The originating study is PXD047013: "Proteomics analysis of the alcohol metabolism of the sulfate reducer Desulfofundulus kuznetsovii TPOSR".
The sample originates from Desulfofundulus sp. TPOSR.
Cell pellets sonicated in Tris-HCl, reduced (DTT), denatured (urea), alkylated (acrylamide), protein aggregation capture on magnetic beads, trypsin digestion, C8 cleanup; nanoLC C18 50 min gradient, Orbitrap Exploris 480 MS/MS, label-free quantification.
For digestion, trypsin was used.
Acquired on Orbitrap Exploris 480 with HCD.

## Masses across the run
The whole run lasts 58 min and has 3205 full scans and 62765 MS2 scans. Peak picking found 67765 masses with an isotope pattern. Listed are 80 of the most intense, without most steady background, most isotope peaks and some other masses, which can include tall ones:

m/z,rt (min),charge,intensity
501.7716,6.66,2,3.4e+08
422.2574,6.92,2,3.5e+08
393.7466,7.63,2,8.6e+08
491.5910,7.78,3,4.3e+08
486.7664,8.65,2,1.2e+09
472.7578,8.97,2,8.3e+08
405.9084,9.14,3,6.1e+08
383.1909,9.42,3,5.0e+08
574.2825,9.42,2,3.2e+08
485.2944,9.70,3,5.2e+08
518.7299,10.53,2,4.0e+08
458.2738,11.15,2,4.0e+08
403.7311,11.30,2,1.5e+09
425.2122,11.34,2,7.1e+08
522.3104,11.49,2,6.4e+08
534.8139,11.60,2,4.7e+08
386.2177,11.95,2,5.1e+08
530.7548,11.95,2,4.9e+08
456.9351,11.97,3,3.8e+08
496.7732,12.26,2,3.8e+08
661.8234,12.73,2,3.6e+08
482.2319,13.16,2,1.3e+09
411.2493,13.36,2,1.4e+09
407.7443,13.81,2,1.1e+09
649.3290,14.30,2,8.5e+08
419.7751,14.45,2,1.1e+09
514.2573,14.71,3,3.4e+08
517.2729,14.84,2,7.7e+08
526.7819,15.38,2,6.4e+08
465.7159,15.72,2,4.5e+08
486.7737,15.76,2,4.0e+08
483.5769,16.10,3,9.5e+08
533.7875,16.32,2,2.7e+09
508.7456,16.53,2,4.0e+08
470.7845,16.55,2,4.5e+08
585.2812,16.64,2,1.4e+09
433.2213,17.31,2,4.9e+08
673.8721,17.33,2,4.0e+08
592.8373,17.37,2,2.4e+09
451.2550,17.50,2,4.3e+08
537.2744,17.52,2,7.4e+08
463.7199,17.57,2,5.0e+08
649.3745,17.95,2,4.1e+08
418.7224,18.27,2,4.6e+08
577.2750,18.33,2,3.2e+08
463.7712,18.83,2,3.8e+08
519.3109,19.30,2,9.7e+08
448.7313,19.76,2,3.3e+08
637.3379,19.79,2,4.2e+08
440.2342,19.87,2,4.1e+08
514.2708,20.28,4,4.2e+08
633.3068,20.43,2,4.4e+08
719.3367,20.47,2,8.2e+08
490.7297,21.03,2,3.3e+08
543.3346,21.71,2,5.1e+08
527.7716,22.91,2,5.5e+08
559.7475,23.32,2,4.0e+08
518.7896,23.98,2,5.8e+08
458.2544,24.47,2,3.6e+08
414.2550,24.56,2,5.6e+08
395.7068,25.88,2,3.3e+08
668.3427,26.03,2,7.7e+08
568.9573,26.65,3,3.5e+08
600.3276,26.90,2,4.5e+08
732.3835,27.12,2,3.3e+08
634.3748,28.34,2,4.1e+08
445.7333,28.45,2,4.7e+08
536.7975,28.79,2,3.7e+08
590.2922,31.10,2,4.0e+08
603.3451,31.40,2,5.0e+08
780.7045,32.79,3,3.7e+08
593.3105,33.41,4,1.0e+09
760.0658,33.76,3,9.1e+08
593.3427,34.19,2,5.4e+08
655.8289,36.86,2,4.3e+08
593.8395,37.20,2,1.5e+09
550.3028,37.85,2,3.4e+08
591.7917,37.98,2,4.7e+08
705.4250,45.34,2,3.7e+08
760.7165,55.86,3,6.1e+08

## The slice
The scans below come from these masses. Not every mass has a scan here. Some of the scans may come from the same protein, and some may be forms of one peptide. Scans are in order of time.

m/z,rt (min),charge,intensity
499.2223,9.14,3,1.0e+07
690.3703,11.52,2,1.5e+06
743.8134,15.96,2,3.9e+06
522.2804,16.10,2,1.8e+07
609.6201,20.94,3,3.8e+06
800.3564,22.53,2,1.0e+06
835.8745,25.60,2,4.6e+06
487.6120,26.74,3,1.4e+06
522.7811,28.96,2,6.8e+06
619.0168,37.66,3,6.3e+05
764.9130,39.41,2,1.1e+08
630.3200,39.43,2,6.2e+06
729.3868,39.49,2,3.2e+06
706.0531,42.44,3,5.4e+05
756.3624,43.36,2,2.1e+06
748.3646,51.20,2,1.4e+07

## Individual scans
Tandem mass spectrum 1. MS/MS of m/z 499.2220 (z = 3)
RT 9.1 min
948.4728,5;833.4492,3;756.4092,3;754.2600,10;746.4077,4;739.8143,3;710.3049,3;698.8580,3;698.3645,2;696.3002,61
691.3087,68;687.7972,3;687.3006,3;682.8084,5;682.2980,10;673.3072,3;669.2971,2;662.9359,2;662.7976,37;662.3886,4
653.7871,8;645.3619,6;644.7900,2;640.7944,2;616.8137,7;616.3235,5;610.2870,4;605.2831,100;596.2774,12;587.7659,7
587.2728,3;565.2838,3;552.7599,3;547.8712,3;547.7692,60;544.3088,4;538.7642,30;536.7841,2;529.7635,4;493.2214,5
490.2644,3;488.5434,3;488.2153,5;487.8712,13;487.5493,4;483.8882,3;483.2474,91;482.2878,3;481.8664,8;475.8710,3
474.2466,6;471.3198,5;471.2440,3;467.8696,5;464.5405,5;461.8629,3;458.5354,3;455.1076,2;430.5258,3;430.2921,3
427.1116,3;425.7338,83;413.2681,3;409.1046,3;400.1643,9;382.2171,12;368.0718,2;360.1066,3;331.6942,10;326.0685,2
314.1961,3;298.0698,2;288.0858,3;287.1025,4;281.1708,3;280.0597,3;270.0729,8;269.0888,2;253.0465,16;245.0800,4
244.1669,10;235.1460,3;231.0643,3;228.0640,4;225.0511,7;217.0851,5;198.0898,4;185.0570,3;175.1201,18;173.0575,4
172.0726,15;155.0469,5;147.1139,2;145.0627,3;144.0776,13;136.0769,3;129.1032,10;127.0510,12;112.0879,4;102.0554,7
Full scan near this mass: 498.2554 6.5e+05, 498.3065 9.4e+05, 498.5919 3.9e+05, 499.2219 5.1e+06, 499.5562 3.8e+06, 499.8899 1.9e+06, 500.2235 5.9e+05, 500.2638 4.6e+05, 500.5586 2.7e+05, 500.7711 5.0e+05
Explained peaks:
ion	m/z
immonium E	102.0554
immonium R-NH3	112.0879
a2	144.0776
internal-GD-CO	145.0627
b2-NH3	155.0469
b2	172.0726
internal-GD	173.0575
y1	175.1201
internal-DE-CO	217.0851
internal-DD	231.0643
internal-DE	245.0800
b3-H2O	269.0888
b3-NH3	270.0729
y4^2	281.1708
b3	287.1025
internal-GDD	288.0858
y2-NH3	314.1961
y5^2	331.6942
internal-DDE	360.1066
y6^2	382.2171
y3-NH3	413.2681
y7^2	425.7338
y3	430.2921
y8-H2O^2	474.2466
y8^2	483.2474
p-H2O^3	493.2214
y9-H2O^2	538.7642
y4-NH3	544.3088
y9^2	547.7692
y10-H2O^2	596.2774
y10^2	605.2831
y11-H2O^2	653.7871
y11^2	662.7976
y12-H2O^2	682.2980
y12^2	691.3087
y6-NH3	746.4077
Likeliest peptide: NGDDEDSTTMVRR
Confidence: 99%

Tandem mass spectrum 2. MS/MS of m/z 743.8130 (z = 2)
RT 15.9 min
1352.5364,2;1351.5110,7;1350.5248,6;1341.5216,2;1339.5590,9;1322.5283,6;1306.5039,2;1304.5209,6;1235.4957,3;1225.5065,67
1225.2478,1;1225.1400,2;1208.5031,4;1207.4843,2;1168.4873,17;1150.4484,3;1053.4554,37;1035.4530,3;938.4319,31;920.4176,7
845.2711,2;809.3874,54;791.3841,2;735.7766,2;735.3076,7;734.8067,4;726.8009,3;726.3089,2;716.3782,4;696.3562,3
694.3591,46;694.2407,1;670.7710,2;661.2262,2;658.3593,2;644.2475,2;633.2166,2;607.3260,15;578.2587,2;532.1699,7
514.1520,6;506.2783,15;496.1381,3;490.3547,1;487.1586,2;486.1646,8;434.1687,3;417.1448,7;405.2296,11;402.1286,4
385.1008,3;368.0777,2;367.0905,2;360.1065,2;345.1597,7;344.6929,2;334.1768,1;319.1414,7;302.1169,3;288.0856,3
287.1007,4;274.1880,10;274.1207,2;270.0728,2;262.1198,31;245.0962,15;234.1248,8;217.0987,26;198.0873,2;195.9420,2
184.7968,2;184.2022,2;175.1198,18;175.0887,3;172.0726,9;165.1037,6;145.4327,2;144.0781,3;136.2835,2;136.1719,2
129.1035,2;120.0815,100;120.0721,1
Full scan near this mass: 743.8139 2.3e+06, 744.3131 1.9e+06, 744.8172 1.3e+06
Explained peaks:
ion	m/z
immonium F	120.0815
internal-NG-CO	144.0781
internal-NG	172.0726
y1	175.1198
a2	234.1248
b2-NH3	245.0962
b2	262.1198
y2	274.1880
internal-NGD	287.1007
internal-GDD	288.0856
b3-NH3	302.1169
b3	319.1414
internal-DDE	360.1065
internal-NGDD	402.1286
y3	405.2296
b4-NH3	417.1448
b4	434.1687
y4	506.2783
b5-NH3	532.1699
y5	607.3260
y6	694.3591
p-H2O^2	734.8067
p-H2O^2 13C	735.3076
y7	809.3874
y8-H2O	920.4176
y8	938.4319
y9-H2O	1035.4530
y9	1053.4554
y10	1168.4873
y11	1225.5065
y12-NH3	1322.5283
y12	1339.5590
Likeliest peptide: FNGDDEDSTTMVR
Confidence: 99%

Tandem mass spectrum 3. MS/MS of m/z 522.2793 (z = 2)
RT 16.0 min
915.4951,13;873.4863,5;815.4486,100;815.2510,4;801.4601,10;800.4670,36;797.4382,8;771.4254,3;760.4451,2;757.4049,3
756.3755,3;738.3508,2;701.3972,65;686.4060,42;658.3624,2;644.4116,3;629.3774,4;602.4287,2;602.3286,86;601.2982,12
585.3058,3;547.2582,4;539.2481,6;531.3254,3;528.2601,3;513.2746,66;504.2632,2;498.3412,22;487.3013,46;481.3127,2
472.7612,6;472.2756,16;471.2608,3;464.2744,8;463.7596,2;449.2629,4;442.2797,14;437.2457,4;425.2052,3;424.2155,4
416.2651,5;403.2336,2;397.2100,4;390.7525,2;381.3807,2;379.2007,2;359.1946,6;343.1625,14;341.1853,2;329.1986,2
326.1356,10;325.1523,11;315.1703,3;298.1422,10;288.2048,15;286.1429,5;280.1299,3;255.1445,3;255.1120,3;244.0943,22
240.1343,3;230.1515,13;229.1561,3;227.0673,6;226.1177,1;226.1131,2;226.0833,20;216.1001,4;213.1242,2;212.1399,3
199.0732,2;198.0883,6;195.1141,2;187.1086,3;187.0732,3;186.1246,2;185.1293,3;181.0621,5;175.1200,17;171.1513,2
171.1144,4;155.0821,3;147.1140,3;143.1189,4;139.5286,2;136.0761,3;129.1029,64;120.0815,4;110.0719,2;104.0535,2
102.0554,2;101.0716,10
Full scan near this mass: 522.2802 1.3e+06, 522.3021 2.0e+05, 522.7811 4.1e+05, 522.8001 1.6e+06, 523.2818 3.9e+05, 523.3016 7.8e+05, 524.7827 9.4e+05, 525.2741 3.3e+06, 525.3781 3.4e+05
Explained peaks:
ion	m/z
a1	101.0716
y1	175.1200
internal-DA	187.0732
a2	216.1001
b2-H2O	226.0833
b2-NH3	227.0673
b2	244.0943
internal-VDA	286.1429
y2	288.2048
a3	315.1703
b3-H2O	325.1523
b3-NH3	326.1356
b3	343.1625
y3	416.2651
b4-NH3	425.2052
y4	487.3013
p-H2O^2	513.2746
b5-H2O	539.2481
y5-NH3	585.3058
y5	602.3286
y6	701.3972
b7-H2O	738.3508
y7	800.4670
y8	915.4951
Likeliest peptide: QDVVDAQIR
Confidence: 99%

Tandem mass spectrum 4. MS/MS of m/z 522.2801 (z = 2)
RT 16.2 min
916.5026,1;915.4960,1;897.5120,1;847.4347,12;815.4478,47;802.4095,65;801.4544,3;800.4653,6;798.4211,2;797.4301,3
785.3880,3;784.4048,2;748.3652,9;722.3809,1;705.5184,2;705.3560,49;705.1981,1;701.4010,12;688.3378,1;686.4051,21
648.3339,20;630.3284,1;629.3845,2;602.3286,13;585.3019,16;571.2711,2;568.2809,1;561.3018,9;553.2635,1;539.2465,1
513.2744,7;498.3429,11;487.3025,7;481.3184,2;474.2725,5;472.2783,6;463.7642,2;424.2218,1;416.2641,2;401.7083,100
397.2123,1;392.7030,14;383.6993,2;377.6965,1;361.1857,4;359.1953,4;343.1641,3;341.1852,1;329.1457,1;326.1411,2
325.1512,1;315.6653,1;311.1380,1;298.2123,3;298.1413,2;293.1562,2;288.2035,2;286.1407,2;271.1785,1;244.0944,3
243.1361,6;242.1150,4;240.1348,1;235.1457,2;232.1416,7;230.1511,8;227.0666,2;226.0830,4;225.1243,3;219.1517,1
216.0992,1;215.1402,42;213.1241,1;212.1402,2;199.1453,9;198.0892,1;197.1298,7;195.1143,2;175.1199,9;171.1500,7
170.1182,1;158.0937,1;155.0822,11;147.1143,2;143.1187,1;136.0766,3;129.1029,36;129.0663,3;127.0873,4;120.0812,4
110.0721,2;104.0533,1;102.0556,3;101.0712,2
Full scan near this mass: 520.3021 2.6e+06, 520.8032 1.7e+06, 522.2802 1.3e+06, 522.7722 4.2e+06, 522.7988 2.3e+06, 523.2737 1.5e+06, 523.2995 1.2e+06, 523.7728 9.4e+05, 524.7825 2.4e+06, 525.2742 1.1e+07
The same precursor as scan 3 and at about the same time. Recurring here: that scan's y1, y2, y3, y4, y5, y6, y7 and y8.
Explained peaks:
ion	m/z
a1	101.0712
y1-NH3	158.0937
y1	175.1199
a2	216.0992
b2-H2O	226.0830
b2-NH3	227.0666
b2	244.0944
y2-NH3	271.1785
y2	288.2035
y5-NH3^2	293.1562
b3-H2O	325.1512
b3	343.1641
y3	416.2641
b4-H2O	424.2218
y4	487.3025
p-H2O^2	513.2744
b5-H2O	539.2465
y5-NH3	585.3019
y5	602.3286
y6	701.4010
y7	800.4653
y8	915.4960
Likeliest peptide: QDVVDAQIR
Confidence: 90%

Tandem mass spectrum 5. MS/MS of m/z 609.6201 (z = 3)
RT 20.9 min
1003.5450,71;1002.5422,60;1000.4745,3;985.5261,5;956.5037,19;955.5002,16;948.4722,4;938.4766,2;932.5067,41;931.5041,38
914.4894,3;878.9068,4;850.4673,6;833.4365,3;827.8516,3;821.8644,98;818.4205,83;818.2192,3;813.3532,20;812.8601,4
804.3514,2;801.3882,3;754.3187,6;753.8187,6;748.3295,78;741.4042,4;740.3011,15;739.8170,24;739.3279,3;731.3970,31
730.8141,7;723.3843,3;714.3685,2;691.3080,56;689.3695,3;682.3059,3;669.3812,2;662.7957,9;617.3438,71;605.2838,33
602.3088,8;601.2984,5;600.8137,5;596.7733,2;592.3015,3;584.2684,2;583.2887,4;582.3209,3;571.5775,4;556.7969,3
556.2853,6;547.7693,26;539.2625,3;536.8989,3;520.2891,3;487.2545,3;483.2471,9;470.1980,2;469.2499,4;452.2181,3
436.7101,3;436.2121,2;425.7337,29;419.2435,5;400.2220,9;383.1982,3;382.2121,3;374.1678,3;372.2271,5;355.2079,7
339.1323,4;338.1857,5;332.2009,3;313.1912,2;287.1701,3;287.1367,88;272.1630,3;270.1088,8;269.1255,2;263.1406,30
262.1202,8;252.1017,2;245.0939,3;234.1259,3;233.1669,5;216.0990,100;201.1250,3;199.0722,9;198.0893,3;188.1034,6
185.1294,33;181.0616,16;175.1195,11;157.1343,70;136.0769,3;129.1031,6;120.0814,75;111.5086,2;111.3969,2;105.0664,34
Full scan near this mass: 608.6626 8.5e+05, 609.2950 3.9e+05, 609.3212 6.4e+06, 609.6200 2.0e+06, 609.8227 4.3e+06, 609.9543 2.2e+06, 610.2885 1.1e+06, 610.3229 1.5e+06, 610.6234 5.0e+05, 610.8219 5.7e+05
Relative to scan 1, the neutral mass is about 331.19 Da heavier. Shared peaks include scan 1's y1, y7^2, y8^2, y9^2, y10^2, y11^2 and y12^2.
Explained peaks:
ion	m/z
immonium F	120.0814
a2	157.1343
y1	175.1195
b2	185.1294
b3	332.2009
y7^2	425.7337
y8^2	483.2471
y9^2	547.7693
y10-NH3^2	596.7733
y10^2	605.2838
y11^2	662.7957
y12-H2O^2	682.3059
y12^2	691.3080
y13-H2O^2	739.3279
y13-NH3^2	739.8170
y13^2	748.3295
y14-H2O^2	812.8601
y14-NH3^2	813.3532
y14^2	821.8644
y7-NH3	833.4365
y7	850.4673
Likeliest peptide: ALFNGDDEDSTTMVRR
Confidence: 99%

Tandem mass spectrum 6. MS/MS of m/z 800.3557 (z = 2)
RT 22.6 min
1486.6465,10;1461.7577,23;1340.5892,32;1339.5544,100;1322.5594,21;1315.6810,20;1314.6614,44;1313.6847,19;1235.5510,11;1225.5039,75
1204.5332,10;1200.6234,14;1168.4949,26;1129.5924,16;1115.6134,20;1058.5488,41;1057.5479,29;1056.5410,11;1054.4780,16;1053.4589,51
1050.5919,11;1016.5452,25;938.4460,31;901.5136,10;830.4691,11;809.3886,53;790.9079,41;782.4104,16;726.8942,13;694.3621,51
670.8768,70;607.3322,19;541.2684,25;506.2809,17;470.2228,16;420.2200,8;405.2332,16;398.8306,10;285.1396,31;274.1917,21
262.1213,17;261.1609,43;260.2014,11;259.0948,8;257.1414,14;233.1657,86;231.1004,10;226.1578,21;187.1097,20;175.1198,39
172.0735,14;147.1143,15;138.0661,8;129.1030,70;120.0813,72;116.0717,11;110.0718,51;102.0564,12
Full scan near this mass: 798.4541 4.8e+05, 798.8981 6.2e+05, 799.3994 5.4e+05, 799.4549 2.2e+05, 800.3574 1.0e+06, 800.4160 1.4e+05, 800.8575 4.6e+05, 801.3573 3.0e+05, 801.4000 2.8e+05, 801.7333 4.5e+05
Compared with scan 2, the neutral mass is about 113.09 Da heavier. Shared peaks include that scan's y5, y6, y7, y8, y9, y10, y11 and y12.
Explained peaks:
ion	m/z
immonium E	102.0564
immonium F	120.0813
internal-NG	172.0735
y1	175.1198
a2	233.1657
b2	261.1609
internal-FN	262.1213
y2	274.1917
y3	405.2332
y4	506.2809
y5	607.3322
y6	694.3621
y7	809.3886
y8	938.4460
y9	1053.4589
y10	1168.4949
y11	1225.5039
y12	1339.5544
y13	1486.6465
Likeliest peptide: LFNGDDEDSTTMVR
Confidence: 99%

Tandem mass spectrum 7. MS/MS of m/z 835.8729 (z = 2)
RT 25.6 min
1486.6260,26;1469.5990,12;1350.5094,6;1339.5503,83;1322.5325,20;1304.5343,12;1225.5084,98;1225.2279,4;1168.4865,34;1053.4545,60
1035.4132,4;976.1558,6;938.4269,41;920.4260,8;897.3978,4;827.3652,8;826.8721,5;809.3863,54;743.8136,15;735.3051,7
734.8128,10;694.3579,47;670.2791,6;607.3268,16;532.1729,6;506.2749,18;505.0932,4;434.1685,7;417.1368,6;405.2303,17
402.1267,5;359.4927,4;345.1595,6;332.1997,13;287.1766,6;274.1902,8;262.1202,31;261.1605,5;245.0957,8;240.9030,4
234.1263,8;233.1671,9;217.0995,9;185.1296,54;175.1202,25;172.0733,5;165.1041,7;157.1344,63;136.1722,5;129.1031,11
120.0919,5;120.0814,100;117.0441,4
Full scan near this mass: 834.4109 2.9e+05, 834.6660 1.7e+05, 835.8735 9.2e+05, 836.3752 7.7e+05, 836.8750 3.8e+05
Compared with scan 6, this peptide measures about 71.03 Da heavier. The peaks in common include that scan's y6, y7, y8, y9, y10, y11, y12 and y13. Moved by the same mass: that scan's b2 to 332.1997 (b3 here).
Explained peaks:
ion	m/z
immonium F	120.0814
a2	157.1344
internal-NG	172.0733
y1	175.1202
b2	185.1296
internal-LF-CO	233.1671
internal-FN-CO	234.1263
internal-LF	261.1605
internal-FN	262.1202
y2	274.1902
b3	332.1997
internal-NGDD	402.1267
y3	405.2303
internal-FNGD	434.1685
y4	506.2749
y5	607.3268
y12^2	670.2791
y6	694.3579
y13-H2O^2	734.8128
y13-NH3^2	735.3051
y13^2	743.8136
y7	809.3863
p-H2O^2	826.8721
p-NH3^2	827.3652
y8-H2O	920.4260
y8	938.4269
y9	1053.4545
y10	1168.4865
y11	1225.5084
y12-NH3	1322.5325
y12	1339.5503
y13-NH3	1469.5990
y13	1486.6260
Likeliest peptide: ALFNGDDEDSTTMVR
Confidence: 99%

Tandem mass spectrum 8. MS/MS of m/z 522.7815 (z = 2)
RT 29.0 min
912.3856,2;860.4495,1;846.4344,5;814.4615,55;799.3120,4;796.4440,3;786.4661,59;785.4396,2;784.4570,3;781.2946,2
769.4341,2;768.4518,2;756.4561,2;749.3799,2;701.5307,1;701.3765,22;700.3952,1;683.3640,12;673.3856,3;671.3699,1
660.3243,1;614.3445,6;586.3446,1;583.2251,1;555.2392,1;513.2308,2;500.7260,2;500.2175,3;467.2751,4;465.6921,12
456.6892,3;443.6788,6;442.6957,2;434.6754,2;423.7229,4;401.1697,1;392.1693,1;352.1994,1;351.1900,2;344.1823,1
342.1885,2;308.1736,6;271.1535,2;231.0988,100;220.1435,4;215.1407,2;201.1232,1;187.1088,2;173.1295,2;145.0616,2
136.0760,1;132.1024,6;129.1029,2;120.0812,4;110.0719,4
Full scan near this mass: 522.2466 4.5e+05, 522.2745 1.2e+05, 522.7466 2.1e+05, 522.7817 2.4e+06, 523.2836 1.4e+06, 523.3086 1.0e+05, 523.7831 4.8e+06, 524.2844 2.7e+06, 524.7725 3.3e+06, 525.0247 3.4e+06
Explained peaks: -
Likeliest peptide: not identified

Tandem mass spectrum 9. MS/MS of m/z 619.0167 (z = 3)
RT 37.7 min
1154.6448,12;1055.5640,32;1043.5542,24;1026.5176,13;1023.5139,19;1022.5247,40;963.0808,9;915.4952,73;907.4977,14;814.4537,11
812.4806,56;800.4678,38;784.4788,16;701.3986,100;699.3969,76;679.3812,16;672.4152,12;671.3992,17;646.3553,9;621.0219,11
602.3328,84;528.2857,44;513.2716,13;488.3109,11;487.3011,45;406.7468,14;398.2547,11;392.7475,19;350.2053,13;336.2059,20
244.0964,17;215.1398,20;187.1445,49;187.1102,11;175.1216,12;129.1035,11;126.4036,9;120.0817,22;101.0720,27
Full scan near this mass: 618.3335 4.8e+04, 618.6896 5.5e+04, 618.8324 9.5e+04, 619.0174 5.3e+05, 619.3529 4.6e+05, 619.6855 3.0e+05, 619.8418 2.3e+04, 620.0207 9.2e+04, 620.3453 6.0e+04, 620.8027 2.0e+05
Against scan 4, the neutral mass is about 811.48 Da heavier. Shared peaks include scan 4's y1, y4, y5, y6, y7 and y8. Moved by the same mass: that scan's b2 to 1055.5640 (b10 here), b3 to 1154.6448 (b11 here).
Explained peaks:
ion	m/z
immonium Q	101.0720
immonium F	120.0817
y1	175.1216
internal-QD	244.0964
b7^2	350.2053
b4	398.2547
b8^2	406.7468
y4	487.3011
y9-H2O^2	513.2716
b10^2	528.2857
y5	602.3328
a7	671.3992
b7	699.3969
y6	701.3986
y7	800.4678
b8	812.4806
y8	915.4952
y9-NH3	1026.5176
y9	1043.5542
b10	1055.5640
b11	1154.6448
Likeliest peptide: GLRAPGFLQDVVDAQIR
Confidence: 99%

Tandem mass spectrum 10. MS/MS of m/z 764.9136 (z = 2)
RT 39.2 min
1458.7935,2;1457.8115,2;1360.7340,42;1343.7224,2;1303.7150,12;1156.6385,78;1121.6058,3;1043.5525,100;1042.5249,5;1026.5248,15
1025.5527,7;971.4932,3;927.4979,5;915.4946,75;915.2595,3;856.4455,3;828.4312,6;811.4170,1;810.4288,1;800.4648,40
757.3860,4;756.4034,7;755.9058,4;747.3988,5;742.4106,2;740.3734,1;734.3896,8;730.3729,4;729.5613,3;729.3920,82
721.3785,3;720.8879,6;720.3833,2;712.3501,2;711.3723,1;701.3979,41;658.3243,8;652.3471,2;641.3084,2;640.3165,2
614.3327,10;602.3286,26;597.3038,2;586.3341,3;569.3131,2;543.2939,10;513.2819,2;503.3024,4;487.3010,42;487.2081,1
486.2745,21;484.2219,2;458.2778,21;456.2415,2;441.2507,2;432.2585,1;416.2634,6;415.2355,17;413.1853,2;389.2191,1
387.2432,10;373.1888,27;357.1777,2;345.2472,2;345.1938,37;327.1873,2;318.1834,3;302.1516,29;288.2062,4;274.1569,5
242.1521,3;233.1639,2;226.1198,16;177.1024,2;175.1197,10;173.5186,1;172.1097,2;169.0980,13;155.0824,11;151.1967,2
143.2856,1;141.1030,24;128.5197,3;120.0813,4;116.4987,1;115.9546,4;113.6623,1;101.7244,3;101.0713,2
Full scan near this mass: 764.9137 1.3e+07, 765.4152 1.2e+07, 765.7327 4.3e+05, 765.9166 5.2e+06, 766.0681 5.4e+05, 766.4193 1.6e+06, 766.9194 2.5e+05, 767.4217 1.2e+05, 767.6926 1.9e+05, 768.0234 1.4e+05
Relative to scan 9, this peptide measures about 326.22 Da lighter. Shared peaks include that scan's y1, y4, y5, y6, y7, y8 and y9. Shifted by that mass: scan 9's b7 to 373.1888 (b4 here), b8 to 486.2745 (b5 here), b11 to 828.4312 (b8 here).
Explained peaks:
ion	m/z
immonium Q	101.0713
immonium F	120.0813
a2	141.1030
internal-PG	155.0824
b2	169.0980
y1	175.1197
b3	226.1198
internal-LQ	242.1521
y2	288.2062
internal-PGF	302.1516
internal-GFL	318.1834
a4	345.1938
internal-LQD	357.1777
b4	373.1888
internal-FLQ	389.2191
internal-PGFL	415.2355
y3	416.2634
a5	458.2778
b5	486.2745
y4	487.3010
internal-PGFLQ	543.2939
a6	586.3341
b6-NH3	597.3038
y5	602.3286
b6	614.3327
internal-PGFLQD	658.3243
y6	701.3979
y13-H2O^2	720.3833
y13-NH3^2	720.8879
y13^2	729.3920
p-H2O^2	755.9058
p-NH3^2	756.4034
y7	800.4648
b8	828.4312
y8	915.4946
b9	927.4979
y9-NH3	1026.5248
b10	1042.5249
y9	1043.5525
y10	1156.6385
y11	1303.7150
y12	1360.7340
Likeliest peptide: APGFLQDVVDAQIR
Confidence: 99%

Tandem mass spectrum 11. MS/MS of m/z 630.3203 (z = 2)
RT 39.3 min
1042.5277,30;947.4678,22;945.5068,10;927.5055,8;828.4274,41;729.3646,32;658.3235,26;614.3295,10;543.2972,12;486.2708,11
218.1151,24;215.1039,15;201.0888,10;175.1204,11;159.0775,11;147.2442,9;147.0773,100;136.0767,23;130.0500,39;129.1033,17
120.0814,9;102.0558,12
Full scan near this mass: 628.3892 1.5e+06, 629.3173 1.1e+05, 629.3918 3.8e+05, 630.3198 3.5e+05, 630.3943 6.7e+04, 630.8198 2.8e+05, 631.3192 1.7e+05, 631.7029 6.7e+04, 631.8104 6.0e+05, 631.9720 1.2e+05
Relative to scan 10, this peptide measures about 269.19 Da lighter. The two peak together, so the shorter may have broken off the longer in the ion source. The peaks in common include that scan's b5, b6, b8, b9 and b10. Shifted by that mass: that scan's y3 to 147.0773 (y1 here), y4 to 218.1151 (y2 here).
Explained peaks:
ion	m/z
immonium F	120.0814
y1-NH3	130.0500
y1	147.0773
y2-NH3	201.0888
internal-DV	215.1039
y2	218.1151
b5	486.2708
internal-PGFLQ	543.2972
b6	614.3295
internal-PGFLQD	658.3235
b7	729.3646
b8	828.4274
b9	927.5055
b10	1042.5277
Likeliest peptide: APGFLQDVVDAQ
Confidence: 99%

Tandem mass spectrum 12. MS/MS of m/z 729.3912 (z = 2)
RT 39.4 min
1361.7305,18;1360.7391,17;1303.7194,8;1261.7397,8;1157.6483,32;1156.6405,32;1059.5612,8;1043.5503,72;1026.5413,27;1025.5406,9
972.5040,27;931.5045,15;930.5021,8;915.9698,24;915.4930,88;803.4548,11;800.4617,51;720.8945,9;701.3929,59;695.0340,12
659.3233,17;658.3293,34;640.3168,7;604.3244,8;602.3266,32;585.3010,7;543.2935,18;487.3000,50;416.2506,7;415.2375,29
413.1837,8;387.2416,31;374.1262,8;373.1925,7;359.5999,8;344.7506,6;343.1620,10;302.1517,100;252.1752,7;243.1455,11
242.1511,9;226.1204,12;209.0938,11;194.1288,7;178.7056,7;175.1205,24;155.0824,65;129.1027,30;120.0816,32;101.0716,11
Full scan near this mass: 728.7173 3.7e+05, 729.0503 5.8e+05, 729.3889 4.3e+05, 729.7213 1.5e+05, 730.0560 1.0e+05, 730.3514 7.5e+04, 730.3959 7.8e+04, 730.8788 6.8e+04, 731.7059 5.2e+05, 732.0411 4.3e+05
Compared with scan 10, the neutral mass is about 71.04 Da lighter. Recurring here: scan 10's y5, y6, y7, y8, y9, y10, y11 and y12. Moved by the same mass: scan 10's b4 to 302.1517 (b3 here), b5 to 415.2375 (b4 here), b6 to 543.2935 (b5 here).
Explained peaks:
ion	m/z
immonium Q	101.0716
immonium F	120.0816
b2	155.0824
y1	175.1205
internal-LQ	242.1511
b3	302.1517
internal-QDV	343.1620
a4	387.2416
b4	415.2375
y4	487.3000
b5	543.2935
y5-NH3	585.3010
y5	602.3266
b6-H2O	640.3168
b6	658.3293
y6	701.3929
p-NH3^2	720.8945
y7	800.4617
y8	915.4930
y9-H2O	1025.5406
y9-NH3	1026.5413
y9	1043.5503
y10	1156.6405
y10 13C	1157.6483
y11	1303.7194
y12	1360.7391
Likeliest peptide: PGFLQDVVDAQIR
Confidence: 90%

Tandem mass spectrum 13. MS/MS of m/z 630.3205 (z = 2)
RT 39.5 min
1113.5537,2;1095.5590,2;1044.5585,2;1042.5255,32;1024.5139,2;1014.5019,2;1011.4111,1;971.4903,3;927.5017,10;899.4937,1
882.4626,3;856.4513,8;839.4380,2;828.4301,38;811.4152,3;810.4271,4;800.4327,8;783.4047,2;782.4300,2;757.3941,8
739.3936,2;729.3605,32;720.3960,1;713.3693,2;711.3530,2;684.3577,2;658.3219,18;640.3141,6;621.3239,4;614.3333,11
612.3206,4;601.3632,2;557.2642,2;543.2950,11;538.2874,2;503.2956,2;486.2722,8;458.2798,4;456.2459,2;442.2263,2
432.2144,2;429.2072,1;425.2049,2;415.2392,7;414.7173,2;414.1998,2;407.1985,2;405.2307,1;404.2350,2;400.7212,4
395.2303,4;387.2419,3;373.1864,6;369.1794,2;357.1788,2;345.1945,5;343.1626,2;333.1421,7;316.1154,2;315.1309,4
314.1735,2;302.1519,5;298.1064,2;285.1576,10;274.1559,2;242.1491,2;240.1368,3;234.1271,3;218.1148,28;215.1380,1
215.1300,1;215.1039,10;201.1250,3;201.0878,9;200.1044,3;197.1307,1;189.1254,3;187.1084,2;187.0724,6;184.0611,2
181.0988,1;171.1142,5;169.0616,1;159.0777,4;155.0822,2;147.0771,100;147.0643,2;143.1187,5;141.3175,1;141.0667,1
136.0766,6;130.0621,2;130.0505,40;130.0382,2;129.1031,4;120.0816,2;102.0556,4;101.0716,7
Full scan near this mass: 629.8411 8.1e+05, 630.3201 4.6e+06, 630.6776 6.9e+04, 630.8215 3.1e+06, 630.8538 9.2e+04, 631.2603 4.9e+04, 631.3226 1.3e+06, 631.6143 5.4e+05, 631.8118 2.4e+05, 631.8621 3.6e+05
The same precursor as scan 11 and at about the same time. The peaks in common include scan 11's b5, b6, b7, b8, b9, b10, y1 and y2.
Explained peaks:
ion	m/z
immonium Q	101.0716
immonium F	120.0816
y1-NH3	130.0505
y1	147.0771
internal-PG	155.0822
internal-DA-CO	159.0777
internal-DA	187.0724
internal-DV-CO	187.1084
y2-H2O	200.1044
y2-NH3	201.0878
internal-DV	215.1039
y2	218.1148
internal-LQ	242.1491
internal-PGF	302.1519
internal-DVV	314.1735
y3-H2O	315.1309
y3-NH3	316.1154
y3	333.1421
internal-QDV	343.1626
a4	345.1945
internal-LQD	357.1788
b4	373.1864
y4-H2O	414.1998
internal-PGFL	415.2392
y4	432.2144
internal-LQDV	456.2459
a5	458.2798
b5	486.2722
internal-PGFLQ	543.2950
b6	614.3333
internal-PGFLQD	658.3219
b7-H2O	711.3530
b7	729.3605
a8	800.4327
b8	828.4301
b9	927.5017
b10-H2O	1024.5139
b10	1042.5255
b11-H2O	1095.5590
b11	1113.5537
Likeliest peptide: APGFLQDVVDAQ
Confidence: 99%

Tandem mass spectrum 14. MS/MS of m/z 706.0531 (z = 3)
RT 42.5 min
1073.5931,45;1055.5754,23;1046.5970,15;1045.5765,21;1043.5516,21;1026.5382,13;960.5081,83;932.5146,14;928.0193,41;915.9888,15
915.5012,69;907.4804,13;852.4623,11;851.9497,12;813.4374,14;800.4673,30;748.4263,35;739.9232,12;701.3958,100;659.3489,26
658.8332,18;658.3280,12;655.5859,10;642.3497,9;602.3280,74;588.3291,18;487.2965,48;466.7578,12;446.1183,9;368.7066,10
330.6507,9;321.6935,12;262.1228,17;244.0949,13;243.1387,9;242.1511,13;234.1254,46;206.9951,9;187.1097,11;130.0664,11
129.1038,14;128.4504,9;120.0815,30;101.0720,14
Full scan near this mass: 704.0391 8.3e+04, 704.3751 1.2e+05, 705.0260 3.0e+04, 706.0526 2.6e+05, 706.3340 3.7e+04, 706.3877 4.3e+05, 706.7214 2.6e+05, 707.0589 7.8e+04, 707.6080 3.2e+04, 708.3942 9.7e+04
Compared with scan 9, the neutral mass is about 261.11 Da heavier. Shared peaks include scan 9's y4, y5, y6, y7, y8 and y9. Moved by the same mass, divided by the ion's charge: that scan's b7 to 960.5081 (b9 here), b8 to 1073.5931 (b10 here), b10^2 to 658.8332 (b12^2 here).
Explained peaks:
ion	m/z
immonium Q	101.0720
immonium F	120.0815
a2	234.1254
internal-LQ	242.1511
internal-QD	244.0949
b2	262.1228
y4	487.2965
b5	588.3291
y5	602.3280
b12^2	658.8332
y6	701.3958
y7	800.4673
b8	813.4374
y8	915.5012
y17^2	928.0193
a9	932.5146
b9	960.5081
y9-NH3	1026.5382
y9	1043.5516
b10-H2O	1055.5754
b10	1073.5931
Likeliest peptide: NFGLRAPGFLQDVVDAQIR
Confidence: 99%

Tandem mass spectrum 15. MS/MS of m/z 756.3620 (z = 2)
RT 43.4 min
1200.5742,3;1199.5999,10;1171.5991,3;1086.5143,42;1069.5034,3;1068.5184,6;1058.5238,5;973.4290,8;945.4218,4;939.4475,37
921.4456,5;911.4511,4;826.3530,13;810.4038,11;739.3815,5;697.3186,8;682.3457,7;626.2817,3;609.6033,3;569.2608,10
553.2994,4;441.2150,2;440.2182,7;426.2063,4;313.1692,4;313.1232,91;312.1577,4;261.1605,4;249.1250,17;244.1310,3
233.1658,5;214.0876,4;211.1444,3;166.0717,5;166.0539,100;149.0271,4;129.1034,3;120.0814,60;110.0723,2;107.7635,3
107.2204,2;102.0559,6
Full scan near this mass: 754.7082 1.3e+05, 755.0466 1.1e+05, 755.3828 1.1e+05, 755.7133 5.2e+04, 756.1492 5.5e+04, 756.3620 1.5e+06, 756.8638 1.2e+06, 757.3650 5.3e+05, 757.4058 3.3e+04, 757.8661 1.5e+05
Explained peaks:
ion	m/z
immonium E	102.0559
immonium F	120.0814
y1	166.0539
b2	211.1444
internal-FL-CO	233.1658
y2-CH4SO	249.1250
internal-FL	261.1605
internal-PVD	312.1577
y2	313.1232
y3	426.2063
internal-PVDQ	440.2182
b5	553.2994
internal-PVDQE	569.2608
internal-PVDQEG	626.2817
b6	682.3457
b8	810.4038
a9	911.4511
b9	939.4475
a10	1058.5238
b10	1086.5143
a11	1171.5991
b11	1199.5999
Likeliest peptide: IPVDQEGAEFLFM[+15.9949]
Confidence: 99%

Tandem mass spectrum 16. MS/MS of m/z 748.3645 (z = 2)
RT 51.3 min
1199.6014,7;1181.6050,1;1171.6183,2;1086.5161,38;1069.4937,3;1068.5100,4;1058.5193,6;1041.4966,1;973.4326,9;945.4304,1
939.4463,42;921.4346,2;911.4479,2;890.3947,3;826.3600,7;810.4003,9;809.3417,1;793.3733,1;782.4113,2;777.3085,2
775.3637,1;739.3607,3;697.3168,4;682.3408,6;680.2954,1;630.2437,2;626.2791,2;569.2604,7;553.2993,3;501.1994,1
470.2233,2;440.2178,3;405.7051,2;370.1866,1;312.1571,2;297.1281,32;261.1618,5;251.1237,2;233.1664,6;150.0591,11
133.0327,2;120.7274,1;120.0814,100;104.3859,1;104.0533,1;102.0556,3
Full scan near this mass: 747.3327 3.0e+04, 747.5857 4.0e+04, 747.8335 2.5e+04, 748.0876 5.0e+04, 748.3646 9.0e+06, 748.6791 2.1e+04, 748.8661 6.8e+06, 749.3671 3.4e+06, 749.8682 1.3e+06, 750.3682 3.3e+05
Compared with scan 15, the neutral mass is about 15.99 Da lighter. Recurring here: scan 15's b5, b6, b8, b9, b10 and b11. Shifted by that mass: scan 15's y1 to 150.0591, y2 to 297.1281.
Explained peaks:
ion	m/z
immonium E	102.0556
immonium M	104.0533
immonium F	120.0814
y1	150.0591
internal-FL-CO	233.1664
internal-FL	261.1618
y2	297.1281
internal-PVD	312.1571
internal-PVDQ	440.2178
b5	553.2993
internal-PVDQE	569.2604
internal-PVDQEG	626.2791
b6	682.3408
b7	739.3607
a8	782.4113
b8-NH3	793.3733
b8	810.4003
a9	911.4479
b9-H2O	921.4346
b9	939.4463
a10	1058.5193
b10-H2O	1068.5100
b10-NH3	1069.4937
b10	1086.5161
b11	1199.6014
Likeliest peptide: IPVDQEGAEFLFM
Confidence: 98%

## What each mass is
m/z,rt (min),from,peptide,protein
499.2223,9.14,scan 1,NGDDEDSTTMVRR,Fe-S oxidoreductase (A0A1M6JQL7)
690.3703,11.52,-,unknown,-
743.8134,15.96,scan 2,FNGDDEDSTTMVR,Fe-S oxidoreductase (A0A1M6JQL7)
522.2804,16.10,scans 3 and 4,QDVVDAQIR,Fe-S oxidoreductase (A0A1M6JQL7)
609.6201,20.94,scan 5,ALFNGDDEDSTTMVRR,Fe-S oxidoreductase (A0A1M6JQL7)
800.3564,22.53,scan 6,LFNGDDEDSTTMVR,Fe-S oxidoreductase (A0A1M6JQL7)
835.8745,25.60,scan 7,ALFNGDDEDSTTMVR,Fe-S oxidoreductase (A0A1M6JQL7)
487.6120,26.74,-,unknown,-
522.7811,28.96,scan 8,unknown,-
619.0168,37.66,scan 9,GLRAPGFLQDVVDAQIR,Fe-S oxidoreductase (A0A1M6JQL7)
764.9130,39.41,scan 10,APGFLQDVVDAQIR,Fe-S oxidoreductase (A0A1M6JQL7)
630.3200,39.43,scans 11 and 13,APGFLQDVVDAQ,Fe-S oxidoreductase (A0A1M6JQL7)
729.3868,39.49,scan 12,PGFLQDVVDAQIR,Fe-S oxidoreductase (A0A1M6JQL7)
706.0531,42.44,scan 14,NFGLRAPGFLQDVVDAQIR,Fe-S oxidoreductase (A0A1M6JQL7)
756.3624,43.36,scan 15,IPVDQEGAEFLFM[+15.9949],Fe-S oxidoreductase (A0A1M6JQL7)
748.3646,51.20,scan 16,IPVDQEGAEFLFM,Fe-S oxidoreductase (A0A1M6JQL7)

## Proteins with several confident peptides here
- Scans 1, 2, 3, 4, 5, 6, 7, 9, 10, 11, 12, 13, 14, 15 and 16: 12 peptides of Fe-S oxidoreductase (SAMN02745219_02671, A0A1M6JQL7, Desulfofundulus thermosubterraneus). These scans cover residues 106-124, 158-170 and 210-225 of its 417 residues.